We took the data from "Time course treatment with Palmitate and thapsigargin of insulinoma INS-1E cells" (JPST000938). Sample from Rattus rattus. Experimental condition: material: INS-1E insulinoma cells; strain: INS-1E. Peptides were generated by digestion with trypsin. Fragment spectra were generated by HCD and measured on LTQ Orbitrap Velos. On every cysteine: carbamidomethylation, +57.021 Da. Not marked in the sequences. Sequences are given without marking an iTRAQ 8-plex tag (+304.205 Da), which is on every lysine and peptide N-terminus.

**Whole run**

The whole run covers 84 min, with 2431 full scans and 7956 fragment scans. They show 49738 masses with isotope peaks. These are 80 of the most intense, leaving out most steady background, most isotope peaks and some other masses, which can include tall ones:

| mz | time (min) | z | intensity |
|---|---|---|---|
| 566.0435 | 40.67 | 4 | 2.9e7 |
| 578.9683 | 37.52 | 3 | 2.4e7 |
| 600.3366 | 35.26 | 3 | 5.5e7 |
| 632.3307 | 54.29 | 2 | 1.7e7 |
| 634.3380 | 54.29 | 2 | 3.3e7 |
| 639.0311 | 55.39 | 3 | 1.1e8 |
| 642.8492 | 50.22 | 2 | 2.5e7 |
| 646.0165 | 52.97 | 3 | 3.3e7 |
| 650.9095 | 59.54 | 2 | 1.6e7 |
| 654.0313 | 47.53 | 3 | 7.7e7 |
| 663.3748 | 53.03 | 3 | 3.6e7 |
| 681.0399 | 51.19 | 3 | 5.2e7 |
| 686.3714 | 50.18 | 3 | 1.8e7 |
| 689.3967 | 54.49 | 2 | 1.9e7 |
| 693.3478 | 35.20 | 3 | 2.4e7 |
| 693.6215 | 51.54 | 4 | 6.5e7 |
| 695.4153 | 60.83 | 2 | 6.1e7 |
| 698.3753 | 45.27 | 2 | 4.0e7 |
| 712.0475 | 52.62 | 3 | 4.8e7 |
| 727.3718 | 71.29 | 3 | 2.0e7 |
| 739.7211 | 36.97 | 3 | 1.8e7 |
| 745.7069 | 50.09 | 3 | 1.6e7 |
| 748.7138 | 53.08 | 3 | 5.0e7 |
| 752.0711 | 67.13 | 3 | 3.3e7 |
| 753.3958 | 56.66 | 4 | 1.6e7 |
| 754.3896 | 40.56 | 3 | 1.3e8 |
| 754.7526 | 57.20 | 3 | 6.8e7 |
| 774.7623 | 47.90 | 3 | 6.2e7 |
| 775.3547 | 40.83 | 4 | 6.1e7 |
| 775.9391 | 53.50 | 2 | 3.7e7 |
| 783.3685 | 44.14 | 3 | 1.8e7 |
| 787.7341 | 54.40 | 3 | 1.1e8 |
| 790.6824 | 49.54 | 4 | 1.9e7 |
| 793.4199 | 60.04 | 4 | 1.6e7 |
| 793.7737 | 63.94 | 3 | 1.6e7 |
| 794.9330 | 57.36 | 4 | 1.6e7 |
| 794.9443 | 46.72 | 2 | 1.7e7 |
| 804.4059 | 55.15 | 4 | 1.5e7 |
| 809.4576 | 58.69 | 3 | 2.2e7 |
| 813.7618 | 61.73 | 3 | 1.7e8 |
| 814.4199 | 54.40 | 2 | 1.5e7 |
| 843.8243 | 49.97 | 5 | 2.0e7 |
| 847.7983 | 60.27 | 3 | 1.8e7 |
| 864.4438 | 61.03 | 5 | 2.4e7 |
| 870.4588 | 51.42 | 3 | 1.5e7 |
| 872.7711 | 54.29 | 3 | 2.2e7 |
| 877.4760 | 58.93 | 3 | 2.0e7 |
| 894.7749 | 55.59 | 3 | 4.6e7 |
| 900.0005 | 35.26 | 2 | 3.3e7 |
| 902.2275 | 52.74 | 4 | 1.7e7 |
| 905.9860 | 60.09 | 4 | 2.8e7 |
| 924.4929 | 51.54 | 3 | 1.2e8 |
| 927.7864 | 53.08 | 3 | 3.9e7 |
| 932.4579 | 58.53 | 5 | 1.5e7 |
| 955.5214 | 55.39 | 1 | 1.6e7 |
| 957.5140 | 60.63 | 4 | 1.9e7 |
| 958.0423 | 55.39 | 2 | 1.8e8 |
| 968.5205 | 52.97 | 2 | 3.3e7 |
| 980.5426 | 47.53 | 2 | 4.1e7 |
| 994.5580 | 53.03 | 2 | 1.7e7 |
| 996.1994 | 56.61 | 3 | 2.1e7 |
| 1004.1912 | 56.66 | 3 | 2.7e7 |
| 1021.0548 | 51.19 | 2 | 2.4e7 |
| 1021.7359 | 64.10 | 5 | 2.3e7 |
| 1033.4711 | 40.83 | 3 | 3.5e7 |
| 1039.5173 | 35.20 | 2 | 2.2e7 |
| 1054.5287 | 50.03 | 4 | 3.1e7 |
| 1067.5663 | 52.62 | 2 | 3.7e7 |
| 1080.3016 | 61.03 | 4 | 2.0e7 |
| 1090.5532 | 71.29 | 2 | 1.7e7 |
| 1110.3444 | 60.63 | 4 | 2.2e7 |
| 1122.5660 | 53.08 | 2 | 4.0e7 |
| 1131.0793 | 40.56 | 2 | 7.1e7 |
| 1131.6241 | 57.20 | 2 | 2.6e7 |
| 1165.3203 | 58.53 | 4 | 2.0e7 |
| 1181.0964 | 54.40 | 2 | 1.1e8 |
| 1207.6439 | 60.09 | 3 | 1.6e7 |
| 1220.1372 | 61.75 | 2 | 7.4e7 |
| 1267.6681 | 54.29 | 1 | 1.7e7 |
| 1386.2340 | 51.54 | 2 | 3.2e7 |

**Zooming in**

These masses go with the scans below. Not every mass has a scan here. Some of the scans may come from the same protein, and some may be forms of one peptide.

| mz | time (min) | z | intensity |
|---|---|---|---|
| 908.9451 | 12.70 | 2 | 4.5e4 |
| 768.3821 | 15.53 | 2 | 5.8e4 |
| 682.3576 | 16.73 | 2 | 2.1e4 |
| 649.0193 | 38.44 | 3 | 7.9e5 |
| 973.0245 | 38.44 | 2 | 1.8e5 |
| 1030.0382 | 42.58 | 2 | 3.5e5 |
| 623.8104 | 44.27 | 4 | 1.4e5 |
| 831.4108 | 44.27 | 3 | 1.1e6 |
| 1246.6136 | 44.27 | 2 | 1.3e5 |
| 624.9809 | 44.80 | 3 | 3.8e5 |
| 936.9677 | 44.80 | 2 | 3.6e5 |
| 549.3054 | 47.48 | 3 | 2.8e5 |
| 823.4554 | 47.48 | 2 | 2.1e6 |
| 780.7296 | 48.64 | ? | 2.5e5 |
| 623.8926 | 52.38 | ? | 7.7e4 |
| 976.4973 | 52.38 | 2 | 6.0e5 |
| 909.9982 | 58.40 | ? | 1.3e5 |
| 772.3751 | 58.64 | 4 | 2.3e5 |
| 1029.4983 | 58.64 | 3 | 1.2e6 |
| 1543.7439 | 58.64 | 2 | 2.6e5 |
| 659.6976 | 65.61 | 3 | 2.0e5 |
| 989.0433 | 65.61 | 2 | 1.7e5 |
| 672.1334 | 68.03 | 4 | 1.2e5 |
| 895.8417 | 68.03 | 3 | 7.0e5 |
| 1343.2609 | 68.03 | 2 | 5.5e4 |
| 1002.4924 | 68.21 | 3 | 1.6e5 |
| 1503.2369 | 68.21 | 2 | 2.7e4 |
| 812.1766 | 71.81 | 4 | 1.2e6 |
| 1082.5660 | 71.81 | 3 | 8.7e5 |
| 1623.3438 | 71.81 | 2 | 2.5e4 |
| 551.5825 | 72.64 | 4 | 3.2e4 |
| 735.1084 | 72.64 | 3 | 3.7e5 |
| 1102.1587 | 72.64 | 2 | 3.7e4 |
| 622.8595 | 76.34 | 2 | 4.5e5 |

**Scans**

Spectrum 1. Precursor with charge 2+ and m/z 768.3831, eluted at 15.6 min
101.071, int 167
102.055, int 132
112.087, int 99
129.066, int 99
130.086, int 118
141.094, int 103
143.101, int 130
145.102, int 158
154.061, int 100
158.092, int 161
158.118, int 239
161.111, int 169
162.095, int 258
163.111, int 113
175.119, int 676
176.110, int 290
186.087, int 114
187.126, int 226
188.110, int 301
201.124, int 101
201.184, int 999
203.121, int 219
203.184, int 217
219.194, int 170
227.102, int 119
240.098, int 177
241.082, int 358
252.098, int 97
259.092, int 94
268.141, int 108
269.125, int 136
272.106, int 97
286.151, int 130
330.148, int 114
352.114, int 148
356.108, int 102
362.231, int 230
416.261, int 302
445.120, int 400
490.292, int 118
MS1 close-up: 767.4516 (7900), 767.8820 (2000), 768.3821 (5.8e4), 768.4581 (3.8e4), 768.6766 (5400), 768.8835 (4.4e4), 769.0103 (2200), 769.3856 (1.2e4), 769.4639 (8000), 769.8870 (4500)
Annotated peaks: 101.071 -> Q immonium | 102.055 -> E immonium | 112.087 -> R-17 immonium | 158.092 -> y1-17 | 175.119 -> y1 | 286.151 -> y2-17 | 362.231 -> b1 | 416.261 -> y3 | 490.292 -> b2
Peptide: GQQEEEDLQR
Confidence: probable, 90%

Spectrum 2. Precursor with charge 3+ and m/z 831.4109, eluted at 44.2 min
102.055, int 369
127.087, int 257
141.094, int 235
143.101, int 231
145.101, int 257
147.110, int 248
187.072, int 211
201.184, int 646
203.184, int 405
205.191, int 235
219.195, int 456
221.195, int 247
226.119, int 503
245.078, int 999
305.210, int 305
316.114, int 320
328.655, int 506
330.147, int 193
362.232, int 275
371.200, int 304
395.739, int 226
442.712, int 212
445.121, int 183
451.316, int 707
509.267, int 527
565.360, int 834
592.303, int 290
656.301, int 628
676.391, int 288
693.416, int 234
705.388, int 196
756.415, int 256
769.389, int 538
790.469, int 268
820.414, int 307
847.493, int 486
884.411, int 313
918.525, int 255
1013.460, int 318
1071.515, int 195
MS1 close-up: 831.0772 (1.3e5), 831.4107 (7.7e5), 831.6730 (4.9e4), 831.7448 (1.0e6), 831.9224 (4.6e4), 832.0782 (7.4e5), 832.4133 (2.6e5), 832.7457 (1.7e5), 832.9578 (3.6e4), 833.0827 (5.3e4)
Annotated peaks: 102.055 -> E immonium | 187.072 -> AD internal | 226.119 -> PQ internal | 245.078 -> DE internal | 305.210 -> cleaved tag | 316.114 -> DEA internal | 362.232 -> b1 | 395.739 -> y4^2 | 451.316 -> y1 | 509.267 -> b2 | 565.360 -> y2 | 592.303 -> b3-64 | 656.301 -> b3 | 676.391 -> y3-17 | 693.416 -> y3 | 705.388 -> b4-64 | 769.389 -> b4 | 790.469 -> y4 | 820.414 -> b5-64 | 847.493 -> y5 | 884.411 -> b5 | 918.525 -> y6 | 1013.460 -> b6
Peptide: GM[+15.9949]M[+15.9949]IDEADEFVAGPQNK
Confidence: secure, 99%

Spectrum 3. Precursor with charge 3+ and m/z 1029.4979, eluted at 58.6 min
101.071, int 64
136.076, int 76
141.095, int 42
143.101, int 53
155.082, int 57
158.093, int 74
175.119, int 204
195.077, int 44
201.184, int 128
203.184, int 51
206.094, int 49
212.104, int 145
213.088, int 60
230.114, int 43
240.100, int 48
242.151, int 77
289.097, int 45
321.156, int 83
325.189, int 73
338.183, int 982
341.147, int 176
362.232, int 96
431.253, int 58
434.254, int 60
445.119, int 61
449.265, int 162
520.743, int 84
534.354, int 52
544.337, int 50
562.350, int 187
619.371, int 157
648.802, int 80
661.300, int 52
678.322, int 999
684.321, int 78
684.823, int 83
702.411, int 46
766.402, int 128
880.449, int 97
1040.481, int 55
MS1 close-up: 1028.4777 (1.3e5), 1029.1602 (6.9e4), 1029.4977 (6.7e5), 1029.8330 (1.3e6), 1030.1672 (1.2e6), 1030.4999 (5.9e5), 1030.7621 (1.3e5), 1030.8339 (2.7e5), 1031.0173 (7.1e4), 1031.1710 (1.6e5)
Annotated peaks: 101.071 -> Q immonium | 136.076 -> Y immonium | 155.082 -> PG internal | 158.093 -> y1-17 | 175.119 -> y1 | 212.104 -> QT-18 internal | 213.088 -> DP internal | 230.114 -> QT internal | 242.151 -> LQ internal | 289.097 -> CQ internal | 321.156 -> y2-17 | 338.183 -> y2 | 341.147 -> DPGA internal | 362.232 -> b1 | 431.253 -> b2-18 | 449.265 -> b2 | 534.354 -> a3 | 544.337 -> b3-18 | 562.350 -> b3 | 619.371 -> b4 | 661.300 -> y6-17 | 678.322 -> y6 | 702.411 -> b5-64 | 766.402 -> b5 | 880.449 -> b6 | 1040.481 -> b7
Peptide: GSLGM[+15.9949]NCQQALQTLIQETDPGADYR
Confidence: probable, 90%

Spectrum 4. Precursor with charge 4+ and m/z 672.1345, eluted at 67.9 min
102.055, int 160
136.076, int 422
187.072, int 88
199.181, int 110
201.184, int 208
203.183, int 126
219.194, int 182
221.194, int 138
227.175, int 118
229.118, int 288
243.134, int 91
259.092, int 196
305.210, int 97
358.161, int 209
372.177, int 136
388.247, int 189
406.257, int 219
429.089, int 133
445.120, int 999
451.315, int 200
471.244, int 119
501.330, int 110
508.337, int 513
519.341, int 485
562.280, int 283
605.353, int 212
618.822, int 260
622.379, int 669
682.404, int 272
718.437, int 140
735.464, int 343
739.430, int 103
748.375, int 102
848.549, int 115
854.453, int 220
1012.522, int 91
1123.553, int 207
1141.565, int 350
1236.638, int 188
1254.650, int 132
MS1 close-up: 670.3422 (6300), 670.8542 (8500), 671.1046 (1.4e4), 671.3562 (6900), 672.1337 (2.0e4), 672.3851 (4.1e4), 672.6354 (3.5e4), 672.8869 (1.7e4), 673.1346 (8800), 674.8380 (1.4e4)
Annotated peaks: 102.055 -> E immonium | 136.076 -> Y immonium | 187.072 -> GE internal | 199.181 -> LI-28 internal | 227.175 -> LI internal | 229.118 -> VE internal | 243.134 -> EL internal | 259.092 -> EE internal | 305.210 -> cleaved tag | 358.161 -> VEE internal | 372.177 -> EEL internal | 406.257 -> b1 | 451.315 -> y1 | 471.244 -> IVEE internal | 501.330 -> b2-18 | 508.337 -> y2 | 519.341 -> b2 | 605.353 -> y3-17 | 622.379 -> y3 | 682.404 -> b3 | 718.437 -> y4-17 | 735.464 -> y4 | 739.430 -> b4 | 848.549 -> y5 | 854.453 -> b5 | 1012.522 -> b7 | 1123.553 -> b8-18 | 1141.565 -> b8 | 1236.638 -> b9-18 | 1254.650 -> b9
Peptide: TLYGDTGELIVEELLLNGK
Confidence: secure, 99%

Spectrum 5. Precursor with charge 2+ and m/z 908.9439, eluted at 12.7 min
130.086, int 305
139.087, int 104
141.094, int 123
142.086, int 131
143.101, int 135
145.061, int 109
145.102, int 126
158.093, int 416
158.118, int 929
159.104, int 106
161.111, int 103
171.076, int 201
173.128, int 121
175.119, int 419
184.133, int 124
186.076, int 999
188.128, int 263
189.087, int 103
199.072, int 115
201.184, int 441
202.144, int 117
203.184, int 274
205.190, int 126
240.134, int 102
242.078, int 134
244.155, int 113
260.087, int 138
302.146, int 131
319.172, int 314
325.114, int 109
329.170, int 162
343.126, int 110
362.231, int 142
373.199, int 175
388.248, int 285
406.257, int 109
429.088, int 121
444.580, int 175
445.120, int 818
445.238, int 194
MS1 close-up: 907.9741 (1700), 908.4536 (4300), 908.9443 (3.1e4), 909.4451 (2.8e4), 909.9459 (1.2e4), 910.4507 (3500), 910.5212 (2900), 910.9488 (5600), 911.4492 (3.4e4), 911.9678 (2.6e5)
Annotated peaks: 158.093 -> y1-17 | 175.119 -> y1 | 302.146 -> y3-17 | 319.172 -> y3 | 406.257 -> b1
Peptide: TTDGSLQSTSSEGSR
Confidence: uncertain, 60%

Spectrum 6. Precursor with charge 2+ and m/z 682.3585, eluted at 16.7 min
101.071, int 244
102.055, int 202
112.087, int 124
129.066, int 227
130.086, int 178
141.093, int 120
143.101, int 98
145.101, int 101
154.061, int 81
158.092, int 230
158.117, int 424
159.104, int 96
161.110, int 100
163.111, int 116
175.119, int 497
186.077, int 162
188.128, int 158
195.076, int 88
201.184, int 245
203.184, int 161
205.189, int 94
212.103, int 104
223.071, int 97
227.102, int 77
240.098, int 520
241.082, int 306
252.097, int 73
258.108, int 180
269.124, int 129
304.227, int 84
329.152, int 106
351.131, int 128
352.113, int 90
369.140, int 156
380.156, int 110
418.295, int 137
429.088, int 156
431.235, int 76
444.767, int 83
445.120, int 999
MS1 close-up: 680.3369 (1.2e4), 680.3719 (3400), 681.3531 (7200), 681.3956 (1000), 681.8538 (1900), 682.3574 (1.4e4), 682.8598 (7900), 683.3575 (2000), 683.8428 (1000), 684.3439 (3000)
Annotated peaks: 101.071 -> Q immonium | 102.055 -> E immonium | 112.087 -> R-17 immonium | 158.092 -> y1-17 | 175.119 -> y1 | 418.295 -> b1 | 431.235 -> y3
Peptide: LEQEEQQR
Confidence: probable, 90%

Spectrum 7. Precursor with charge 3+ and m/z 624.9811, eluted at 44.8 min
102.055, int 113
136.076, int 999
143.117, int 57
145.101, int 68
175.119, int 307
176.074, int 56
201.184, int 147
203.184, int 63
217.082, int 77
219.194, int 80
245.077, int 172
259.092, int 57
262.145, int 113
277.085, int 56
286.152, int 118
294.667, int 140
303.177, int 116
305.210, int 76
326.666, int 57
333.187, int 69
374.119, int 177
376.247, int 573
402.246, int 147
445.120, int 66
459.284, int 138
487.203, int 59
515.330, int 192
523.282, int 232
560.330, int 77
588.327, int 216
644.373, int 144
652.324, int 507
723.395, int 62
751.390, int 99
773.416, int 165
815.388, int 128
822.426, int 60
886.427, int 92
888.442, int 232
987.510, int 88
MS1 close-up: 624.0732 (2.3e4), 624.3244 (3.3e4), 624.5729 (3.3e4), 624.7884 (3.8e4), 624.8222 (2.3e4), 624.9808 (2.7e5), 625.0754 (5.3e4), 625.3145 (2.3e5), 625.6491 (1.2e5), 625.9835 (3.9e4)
Annotated peaks: 102.055 -> E immonium | 136.076 -> Y immonium | 175.119 -> y1 | 217.082 -> DE-28 internal | 245.077 -> DE internal | 259.092 -> EE internal | 277.085 -> M[+15.9949]E internal | 286.152 -> y2-17 | 303.177 -> y2 | 305.210 -> cleaved tag | 374.119 -> DEE internal | 376.247 -> b1 | 402.246 -> y3 | 459.284 -> b2-64 | 487.203 -> DEEL internal | 515.330 -> y4 | 523.282 -> b2 | 588.327 -> b3-64 | 644.373 -> y5 | 652.324 -> b3 | 751.390 -> b4-64 | 773.416 -> y6 | 815.388 -> b4 | 822.426 -> b5-64 | 886.427 -> b5 | 888.442 -> y7 | 987.510 -> y8
Peptide: AM[+15.9949]EYAVDEELVQR
Confidence: secure, 99%

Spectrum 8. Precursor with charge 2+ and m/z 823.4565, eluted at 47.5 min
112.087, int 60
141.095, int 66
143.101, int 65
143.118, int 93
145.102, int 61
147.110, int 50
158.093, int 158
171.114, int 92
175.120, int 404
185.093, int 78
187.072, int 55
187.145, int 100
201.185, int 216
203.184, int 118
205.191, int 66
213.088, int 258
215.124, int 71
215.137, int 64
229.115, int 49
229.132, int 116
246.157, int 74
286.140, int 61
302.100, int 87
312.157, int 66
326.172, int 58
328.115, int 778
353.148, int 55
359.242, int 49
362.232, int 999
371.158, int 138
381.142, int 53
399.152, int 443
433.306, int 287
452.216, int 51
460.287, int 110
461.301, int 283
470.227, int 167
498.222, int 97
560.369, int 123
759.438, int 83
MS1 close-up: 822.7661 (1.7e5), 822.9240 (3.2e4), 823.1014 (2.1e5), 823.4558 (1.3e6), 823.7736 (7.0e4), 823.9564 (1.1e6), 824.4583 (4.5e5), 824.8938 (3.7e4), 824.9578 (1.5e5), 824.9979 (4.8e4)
Annotated peaks: 112.087 -> R-17 immonium | 143.118 -> AV-28 internal | 158.093 -> y1-17 | 171.114 -> AV internal | 175.120 -> y1 | 185.093 -> PD-28 internal | 187.072 -> DA internal | 187.145 -> TL-28 internal | 213.088 -> PD internal | 215.137 -> TL internal | 229.115 -> VE internal | 229.132 -> y2-17 | 246.157 -> y2 | 286.140 -> DAV internal | 302.100 -> DDA internal | 312.157 -> VPD internal | 328.115 -> PDD internal | 359.242 -> y3 | 362.232 -> b1 | 399.152 -> PDDA internal | 433.306 -> a2 | 460.287 -> y4 | 461.301 -> b2 | 498.222 -> PDDAV internal | 560.369 -> b3 | 759.438 -> y7
Peptide: GVVPDDAVETLAR
Confidence: secure, 99%

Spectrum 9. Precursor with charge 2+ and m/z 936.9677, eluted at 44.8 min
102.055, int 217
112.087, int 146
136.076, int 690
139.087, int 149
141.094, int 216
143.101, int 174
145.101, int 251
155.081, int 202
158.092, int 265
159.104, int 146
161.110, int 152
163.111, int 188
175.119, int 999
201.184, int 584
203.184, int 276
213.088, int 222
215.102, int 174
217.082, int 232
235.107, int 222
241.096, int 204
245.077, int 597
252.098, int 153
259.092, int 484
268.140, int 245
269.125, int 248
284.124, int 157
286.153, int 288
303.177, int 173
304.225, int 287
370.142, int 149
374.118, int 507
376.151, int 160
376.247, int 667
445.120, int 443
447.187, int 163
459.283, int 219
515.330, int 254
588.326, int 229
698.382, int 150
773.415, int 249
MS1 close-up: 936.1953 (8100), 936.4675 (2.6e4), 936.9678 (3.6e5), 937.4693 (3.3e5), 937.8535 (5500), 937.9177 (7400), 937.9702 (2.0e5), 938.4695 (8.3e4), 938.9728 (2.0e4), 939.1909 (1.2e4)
Same neutral mass as scan 7, at another charge and at about the same time. Shared peaks include that scan's b1, y1, y2, y4 and y6.
Annotated peaks: 102.055 -> E immonium | 112.087 -> R-17 immonium | 136.076 -> Y immonium | 158.092 -> y1-17 | 175.119 -> y1 | 286.153 -> y2-17 | 303.177 -> y2 | 374.118 -> DEE internal | 376.247 -> b1 | 459.283 -> b2-64 | 515.330 -> y4 | 588.326 -> b3-64 | 773.415 -> y6
Peptide: AM[+15.9949]EYAVDEELVQR
Confidence: probable, 90%

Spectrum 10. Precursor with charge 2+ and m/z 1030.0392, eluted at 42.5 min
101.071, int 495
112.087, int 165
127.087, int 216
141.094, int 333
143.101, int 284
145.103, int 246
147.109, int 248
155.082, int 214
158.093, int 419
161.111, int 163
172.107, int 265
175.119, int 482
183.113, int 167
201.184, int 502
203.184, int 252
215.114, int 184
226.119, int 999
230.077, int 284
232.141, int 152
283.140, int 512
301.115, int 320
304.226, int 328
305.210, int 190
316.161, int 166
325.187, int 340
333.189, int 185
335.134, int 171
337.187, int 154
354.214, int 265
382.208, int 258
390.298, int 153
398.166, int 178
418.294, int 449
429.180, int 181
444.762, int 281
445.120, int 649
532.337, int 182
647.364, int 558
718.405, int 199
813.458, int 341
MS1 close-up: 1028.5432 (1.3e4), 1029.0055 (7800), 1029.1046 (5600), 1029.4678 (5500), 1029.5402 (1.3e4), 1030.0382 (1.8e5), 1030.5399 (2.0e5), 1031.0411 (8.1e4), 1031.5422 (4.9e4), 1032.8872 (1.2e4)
Annotated peaks: 101.071 -> Q immonium | 112.087 -> R-17 immonium | 158.093 -> y1-17 | 175.119 -> y1 | 215.114 -> y2-17 | 232.141 -> y2 | 283.140 -> GPQ internal | 301.115 -> NDA internal | 305.210 -> cleaved tag | 316.161 -> y3-17 | 325.187 -> PQV internal | 333.189 -> y3 | 382.208 -> GPQV internal | 390.298 -> a1 | 398.166 -> DGPQ internal | 418.294 -> b1 | 532.337 -> b2 | 647.364 -> b3 | 718.405 -> b4 | 813.458 -> y8
Peptide: INDAVANEDGPQVVTGR
Confidence: secure, 99%

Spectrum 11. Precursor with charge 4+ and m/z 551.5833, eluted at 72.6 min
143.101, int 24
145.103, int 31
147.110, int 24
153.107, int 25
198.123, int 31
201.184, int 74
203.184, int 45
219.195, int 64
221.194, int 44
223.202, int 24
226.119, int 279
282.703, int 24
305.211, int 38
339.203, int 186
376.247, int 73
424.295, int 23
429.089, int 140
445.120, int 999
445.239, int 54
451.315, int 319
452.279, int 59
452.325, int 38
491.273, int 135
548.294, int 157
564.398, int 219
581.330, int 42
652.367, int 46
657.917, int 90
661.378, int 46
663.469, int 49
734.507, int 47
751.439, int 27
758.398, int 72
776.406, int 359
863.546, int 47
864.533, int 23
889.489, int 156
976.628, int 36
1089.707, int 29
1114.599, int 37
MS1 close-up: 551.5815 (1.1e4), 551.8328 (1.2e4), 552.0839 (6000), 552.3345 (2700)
Annotated peaks: 198.123 -> PQ-28 internal | 226.119 -> PQ internal | 282.703 -> y2^2 | 305.211 -> cleaved tag | 339.203 -> IPQ internal | 376.247 -> b1 | 451.315 -> y1 | 452.279 -> IPQL internal | 452.325 -> y1 iso1 | 491.273 -> b2 | 548.294 -> b3 | 564.398 -> y2 | 581.330 -> PQLLE internal | 652.367 -> PQLLEA internal | 657.917 -> y9^2 | 661.378 -> b4 | 663.469 -> y3 | 734.507 -> y4 | 758.398 -> b5-18 | 776.406 -> b5 | 863.546 -> y5 | 889.489 -> b6 | 976.628 -> y6 | 1089.707 -> y7 | 1114.599 -> b8
Peptide: ADGLDIPQLLEAVLK
Confidence: secure, 99%

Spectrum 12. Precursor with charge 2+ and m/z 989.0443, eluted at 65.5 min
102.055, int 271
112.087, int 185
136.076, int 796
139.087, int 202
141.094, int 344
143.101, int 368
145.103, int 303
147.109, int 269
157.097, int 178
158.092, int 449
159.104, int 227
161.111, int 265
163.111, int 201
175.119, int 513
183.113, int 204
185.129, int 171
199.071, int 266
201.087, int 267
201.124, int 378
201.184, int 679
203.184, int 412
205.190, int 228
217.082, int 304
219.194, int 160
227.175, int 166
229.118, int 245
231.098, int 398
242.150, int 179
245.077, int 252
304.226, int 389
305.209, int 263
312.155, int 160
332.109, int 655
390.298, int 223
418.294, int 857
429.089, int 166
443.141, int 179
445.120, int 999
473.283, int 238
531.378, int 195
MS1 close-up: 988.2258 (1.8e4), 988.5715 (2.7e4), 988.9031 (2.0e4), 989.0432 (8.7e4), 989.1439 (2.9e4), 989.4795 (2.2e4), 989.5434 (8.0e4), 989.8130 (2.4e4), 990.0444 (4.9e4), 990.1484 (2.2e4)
Annotated peaks: 102.055 -> E immonium | 112.087 -> R-17 immonium | 158.092 -> y1-17 | 175.119 -> y1 | 305.209 -> cleaved tag | 390.298 -> a1 | 418.294 -> b1 | 473.283 -> y4 | 531.378 -> b2
Peptide: LLAESEDLVTELQGR
Confidence: probable, 90%

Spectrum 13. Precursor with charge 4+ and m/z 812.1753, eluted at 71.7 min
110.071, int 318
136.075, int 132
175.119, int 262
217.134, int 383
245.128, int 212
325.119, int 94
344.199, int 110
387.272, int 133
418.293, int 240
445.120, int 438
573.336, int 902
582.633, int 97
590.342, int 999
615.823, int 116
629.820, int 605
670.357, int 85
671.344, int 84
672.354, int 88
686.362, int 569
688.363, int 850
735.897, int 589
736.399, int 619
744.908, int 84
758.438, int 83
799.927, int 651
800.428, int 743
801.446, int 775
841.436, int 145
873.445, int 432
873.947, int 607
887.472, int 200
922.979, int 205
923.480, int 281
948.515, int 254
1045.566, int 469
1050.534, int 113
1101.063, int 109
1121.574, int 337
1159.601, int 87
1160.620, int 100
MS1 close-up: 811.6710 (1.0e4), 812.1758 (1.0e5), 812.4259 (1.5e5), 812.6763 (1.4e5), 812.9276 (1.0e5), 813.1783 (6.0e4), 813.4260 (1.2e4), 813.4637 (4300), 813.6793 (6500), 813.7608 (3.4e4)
Annotated peaks: 110.071 -> H immonium | 136.075 -> Y immonium | 175.119 -> y1 | 217.134 -> PF-28 internal | 245.128 -> PF internal | 387.272 -> y3 | 418.293 -> b1 | 573.336 -> y5 | 590.342 -> b3 | 629.820 -> b9^2 | 670.357 -> y6-18 | 686.362 -> b10^2 | 688.363 -> y6 | 735.897 -> b11^2 | 736.399 -> b11^2 iso1 | 758.438 -> b5 | 799.927 -> b12^2 | 800.428 -> b12^2 iso1 | 801.446 -> y7 | 873.445 -> b13^2 | 873.947 -> b13^2 iso1 | 887.472 -> b6 | 922.979 -> b14^2 | 923.480 -> b14^2 iso1 | 948.515 -> y8 | 1045.566 -> y9 | 1050.534 -> b7 | 1101.063 -> b17^2 | 1121.574 -> b8 | 1159.601 -> y10 | 1160.620 -> y10 iso1
Peptide: LGDPAEYAHLVQM[+15.9949]VIENPFLN[+0.9840]GEVIR
Confidence: secure, 99%

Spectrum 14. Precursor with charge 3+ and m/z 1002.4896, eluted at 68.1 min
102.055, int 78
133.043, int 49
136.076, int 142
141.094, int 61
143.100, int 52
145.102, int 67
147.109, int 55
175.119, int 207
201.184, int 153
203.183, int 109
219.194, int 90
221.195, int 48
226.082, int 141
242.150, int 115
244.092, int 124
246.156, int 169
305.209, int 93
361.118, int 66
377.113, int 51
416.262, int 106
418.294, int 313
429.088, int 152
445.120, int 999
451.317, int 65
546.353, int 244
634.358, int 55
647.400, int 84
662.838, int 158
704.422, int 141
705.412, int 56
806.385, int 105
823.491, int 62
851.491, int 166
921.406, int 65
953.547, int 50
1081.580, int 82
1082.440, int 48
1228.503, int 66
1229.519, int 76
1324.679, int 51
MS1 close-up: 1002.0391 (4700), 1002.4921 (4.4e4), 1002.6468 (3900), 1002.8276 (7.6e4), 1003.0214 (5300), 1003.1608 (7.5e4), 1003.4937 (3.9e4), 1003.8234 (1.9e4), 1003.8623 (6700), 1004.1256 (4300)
Annotated peaks: 102.055 -> E immonium | 133.043 -> C(cam) immonium | 175.119 -> y1 | 242.150 -> AVA internal | 246.156 -> y2 | 305.209 -> cleaved tag | 361.118 -> CEA internal | 377.113 -> CDT internal | 416.262 -> y4 | 418.294 -> b1 | 546.353 -> b2 | 647.400 -> b3 | 704.422 -> b4 | 806.385 -> y7 | 823.491 -> a5 | 851.491 -> b5 | 921.406 -> y8 | 1081.580 -> b7 | 1228.503 -> y10 | 1229.519 -> y10 iso1
Peptide: LQTGFTENEVLQIFCDTCEAVAR
Confidence: secure, 99%

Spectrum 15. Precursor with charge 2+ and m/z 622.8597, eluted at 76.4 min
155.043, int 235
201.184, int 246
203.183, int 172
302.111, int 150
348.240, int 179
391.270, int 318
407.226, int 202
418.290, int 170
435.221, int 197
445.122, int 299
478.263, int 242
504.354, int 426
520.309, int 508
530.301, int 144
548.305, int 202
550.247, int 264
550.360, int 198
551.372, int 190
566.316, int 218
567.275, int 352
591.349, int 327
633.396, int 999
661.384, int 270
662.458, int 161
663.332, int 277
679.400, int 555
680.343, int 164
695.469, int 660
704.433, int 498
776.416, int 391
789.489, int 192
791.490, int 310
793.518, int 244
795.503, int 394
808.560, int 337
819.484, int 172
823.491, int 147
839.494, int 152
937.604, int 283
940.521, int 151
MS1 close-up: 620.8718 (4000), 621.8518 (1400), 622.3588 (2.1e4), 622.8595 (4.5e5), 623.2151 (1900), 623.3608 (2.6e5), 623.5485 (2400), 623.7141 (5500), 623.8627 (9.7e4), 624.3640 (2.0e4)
Annotated peaks: no assignments
Peptide: no peptide assigned

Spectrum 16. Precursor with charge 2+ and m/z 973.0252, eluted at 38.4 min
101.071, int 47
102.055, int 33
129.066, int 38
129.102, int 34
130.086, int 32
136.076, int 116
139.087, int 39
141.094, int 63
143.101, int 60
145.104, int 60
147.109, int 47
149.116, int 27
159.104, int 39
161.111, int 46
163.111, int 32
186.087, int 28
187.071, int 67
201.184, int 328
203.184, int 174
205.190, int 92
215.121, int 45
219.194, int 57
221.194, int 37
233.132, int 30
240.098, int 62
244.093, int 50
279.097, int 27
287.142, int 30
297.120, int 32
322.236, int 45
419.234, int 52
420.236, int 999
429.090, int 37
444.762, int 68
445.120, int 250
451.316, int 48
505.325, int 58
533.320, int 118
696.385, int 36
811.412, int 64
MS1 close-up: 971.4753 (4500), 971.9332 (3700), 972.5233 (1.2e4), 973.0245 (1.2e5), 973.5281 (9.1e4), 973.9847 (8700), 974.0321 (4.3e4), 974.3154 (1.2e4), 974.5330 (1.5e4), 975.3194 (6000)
Annotated peaks: 101.071 -> Q immonium | 102.055 -> E immonium | 136.076 -> Y immonium | 186.087 -> QG internal | 187.071 -> GE internal | 244.093 -> DQ internal | 279.097 -> YD internal | 420.236 -> b1 | 451.316 -> y1 | 505.325 -> a2 | 533.320 -> b2 | 696.385 -> b3 | 811.412 -> b4
Peptide: DIYDQGGEQAIK
Confidence: probable, 90%

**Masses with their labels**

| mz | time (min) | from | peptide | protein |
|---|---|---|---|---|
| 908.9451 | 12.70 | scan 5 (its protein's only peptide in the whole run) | TTDGSLQSTSSEGSR (uncertain) | Fmr1, if the peptide is right (rests on one peptide) |
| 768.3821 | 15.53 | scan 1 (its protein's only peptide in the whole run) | GQQEEEDLQR | Ankrd13d (rests on one peptide) |
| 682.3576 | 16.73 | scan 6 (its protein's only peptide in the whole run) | LEQEEQQR | Timm50 (rests on one peptide) |
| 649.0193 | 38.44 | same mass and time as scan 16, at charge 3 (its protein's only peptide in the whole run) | DIYDQGGEQAIK | Dnaja4 (rests on one peptide) |
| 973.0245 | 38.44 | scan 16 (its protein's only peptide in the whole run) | DIYDQGGEQAIK | Dnaja4 (rests on one peptide) |
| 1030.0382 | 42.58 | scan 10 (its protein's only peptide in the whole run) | INDAVANEDGPQVVTGR | Pitpnm2 (rests on one peptide) |
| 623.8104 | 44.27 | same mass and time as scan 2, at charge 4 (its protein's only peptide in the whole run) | GM[+15.9949]M[+15.9949]IDEADEFVAGPQNK | Ints6 (rests on one peptide) |
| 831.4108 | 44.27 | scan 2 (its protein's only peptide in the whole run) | GM[+15.9949]M[+15.9949]IDEADEFVAGPQNK | Ints6 (rests on one peptide) |
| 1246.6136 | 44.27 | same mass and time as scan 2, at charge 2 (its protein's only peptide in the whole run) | GM[+15.9949]M[+15.9949]IDEADEFVAGPQNK | Ints6 (rests on one peptide) |
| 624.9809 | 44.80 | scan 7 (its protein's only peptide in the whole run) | AM[+15.9949]EYAVDEELVQR | Shprh (rests on one peptide) |
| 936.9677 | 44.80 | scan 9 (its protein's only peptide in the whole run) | AM[+15.9949]EYAVDEELVQR | Shprh (rests on one peptide) |
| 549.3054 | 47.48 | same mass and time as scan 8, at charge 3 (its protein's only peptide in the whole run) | GVVPDDAVETLAR | Cast (rests on one peptide) |
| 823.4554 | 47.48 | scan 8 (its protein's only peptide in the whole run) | GVVPDDAVETLAR | Cast (rests on one peptide) |
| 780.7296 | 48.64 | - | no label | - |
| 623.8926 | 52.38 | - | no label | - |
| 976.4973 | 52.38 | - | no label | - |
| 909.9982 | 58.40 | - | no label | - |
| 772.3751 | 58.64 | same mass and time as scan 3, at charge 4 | GSLGM[+15.9949]NCQQALQTLIQETDPGADYR | Glg1 |
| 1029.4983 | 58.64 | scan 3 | GSLGM[+15.9949]NCQQALQTLIQETDPGADYR | Glg1 |
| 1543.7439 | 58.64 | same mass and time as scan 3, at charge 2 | GSLGM[+15.9949]NCQQALQTLIQETDPGADYR | Glg1 |
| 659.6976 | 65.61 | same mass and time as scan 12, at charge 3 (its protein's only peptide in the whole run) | LLAESEDLVTELQGR | Sirt7 (rests on one peptide) |
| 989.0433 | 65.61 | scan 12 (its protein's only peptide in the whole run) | LLAESEDLVTELQGR | Sirt7 (rests on one peptide) |
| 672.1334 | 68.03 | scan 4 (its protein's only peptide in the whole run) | TLYGDTGELIVEELLLNGK | Polr3c (rests on one peptide) |
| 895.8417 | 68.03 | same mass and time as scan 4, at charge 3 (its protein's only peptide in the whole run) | TLYGDTGELIVEELLLNGK | Polr3c (rests on one peptide) |
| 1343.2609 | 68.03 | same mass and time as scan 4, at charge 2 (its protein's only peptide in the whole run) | TLYGDTGELIVEELLLNGK | Polr3c (rests on one peptide) |
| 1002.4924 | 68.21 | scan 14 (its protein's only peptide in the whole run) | LQTGFTENEVLQIFCDTCEAVAR | Aak1 (rests on one peptide) |
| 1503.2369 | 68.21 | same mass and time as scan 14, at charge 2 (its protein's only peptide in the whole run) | LQTGFTENEVLQIFCDTCEAVAR | Aak1 (rests on one peptide) |
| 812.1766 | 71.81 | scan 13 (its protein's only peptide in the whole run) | LGDPAEYAHLVQM[+15.9949]VIENPFLN[+0.9840]GEVIR | Hsd17b10 (rests on one peptide) |
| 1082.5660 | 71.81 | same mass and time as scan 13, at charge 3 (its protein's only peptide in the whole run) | LGDPAEYAHLVQM[+15.9949]VIENPFLN[+0.9840]GEVIR | Hsd17b10 (rests on one peptide) |
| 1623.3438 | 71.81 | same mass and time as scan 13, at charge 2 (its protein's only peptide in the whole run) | LGDPAEYAHLVQM[+15.9949]VIENPFLN[+0.9840]GEVIR | Hsd17b10 (rests on one peptide) |
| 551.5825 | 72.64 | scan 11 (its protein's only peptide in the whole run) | ADGLDIPQLLEAVLK | Fucose mutarotase (A6HXF9) (rests on one peptide) |
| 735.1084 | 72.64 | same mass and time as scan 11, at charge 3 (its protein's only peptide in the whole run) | ADGLDIPQLLEAVLK | Fucose mutarotase (A6HXF9) (rests on one peptide) |
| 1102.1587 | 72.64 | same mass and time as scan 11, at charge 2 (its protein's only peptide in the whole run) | ADGLDIPQLLEAVLK | Fucose mutarotase (A6HXF9) (rests on one peptide) |
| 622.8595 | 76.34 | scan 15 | no label | - |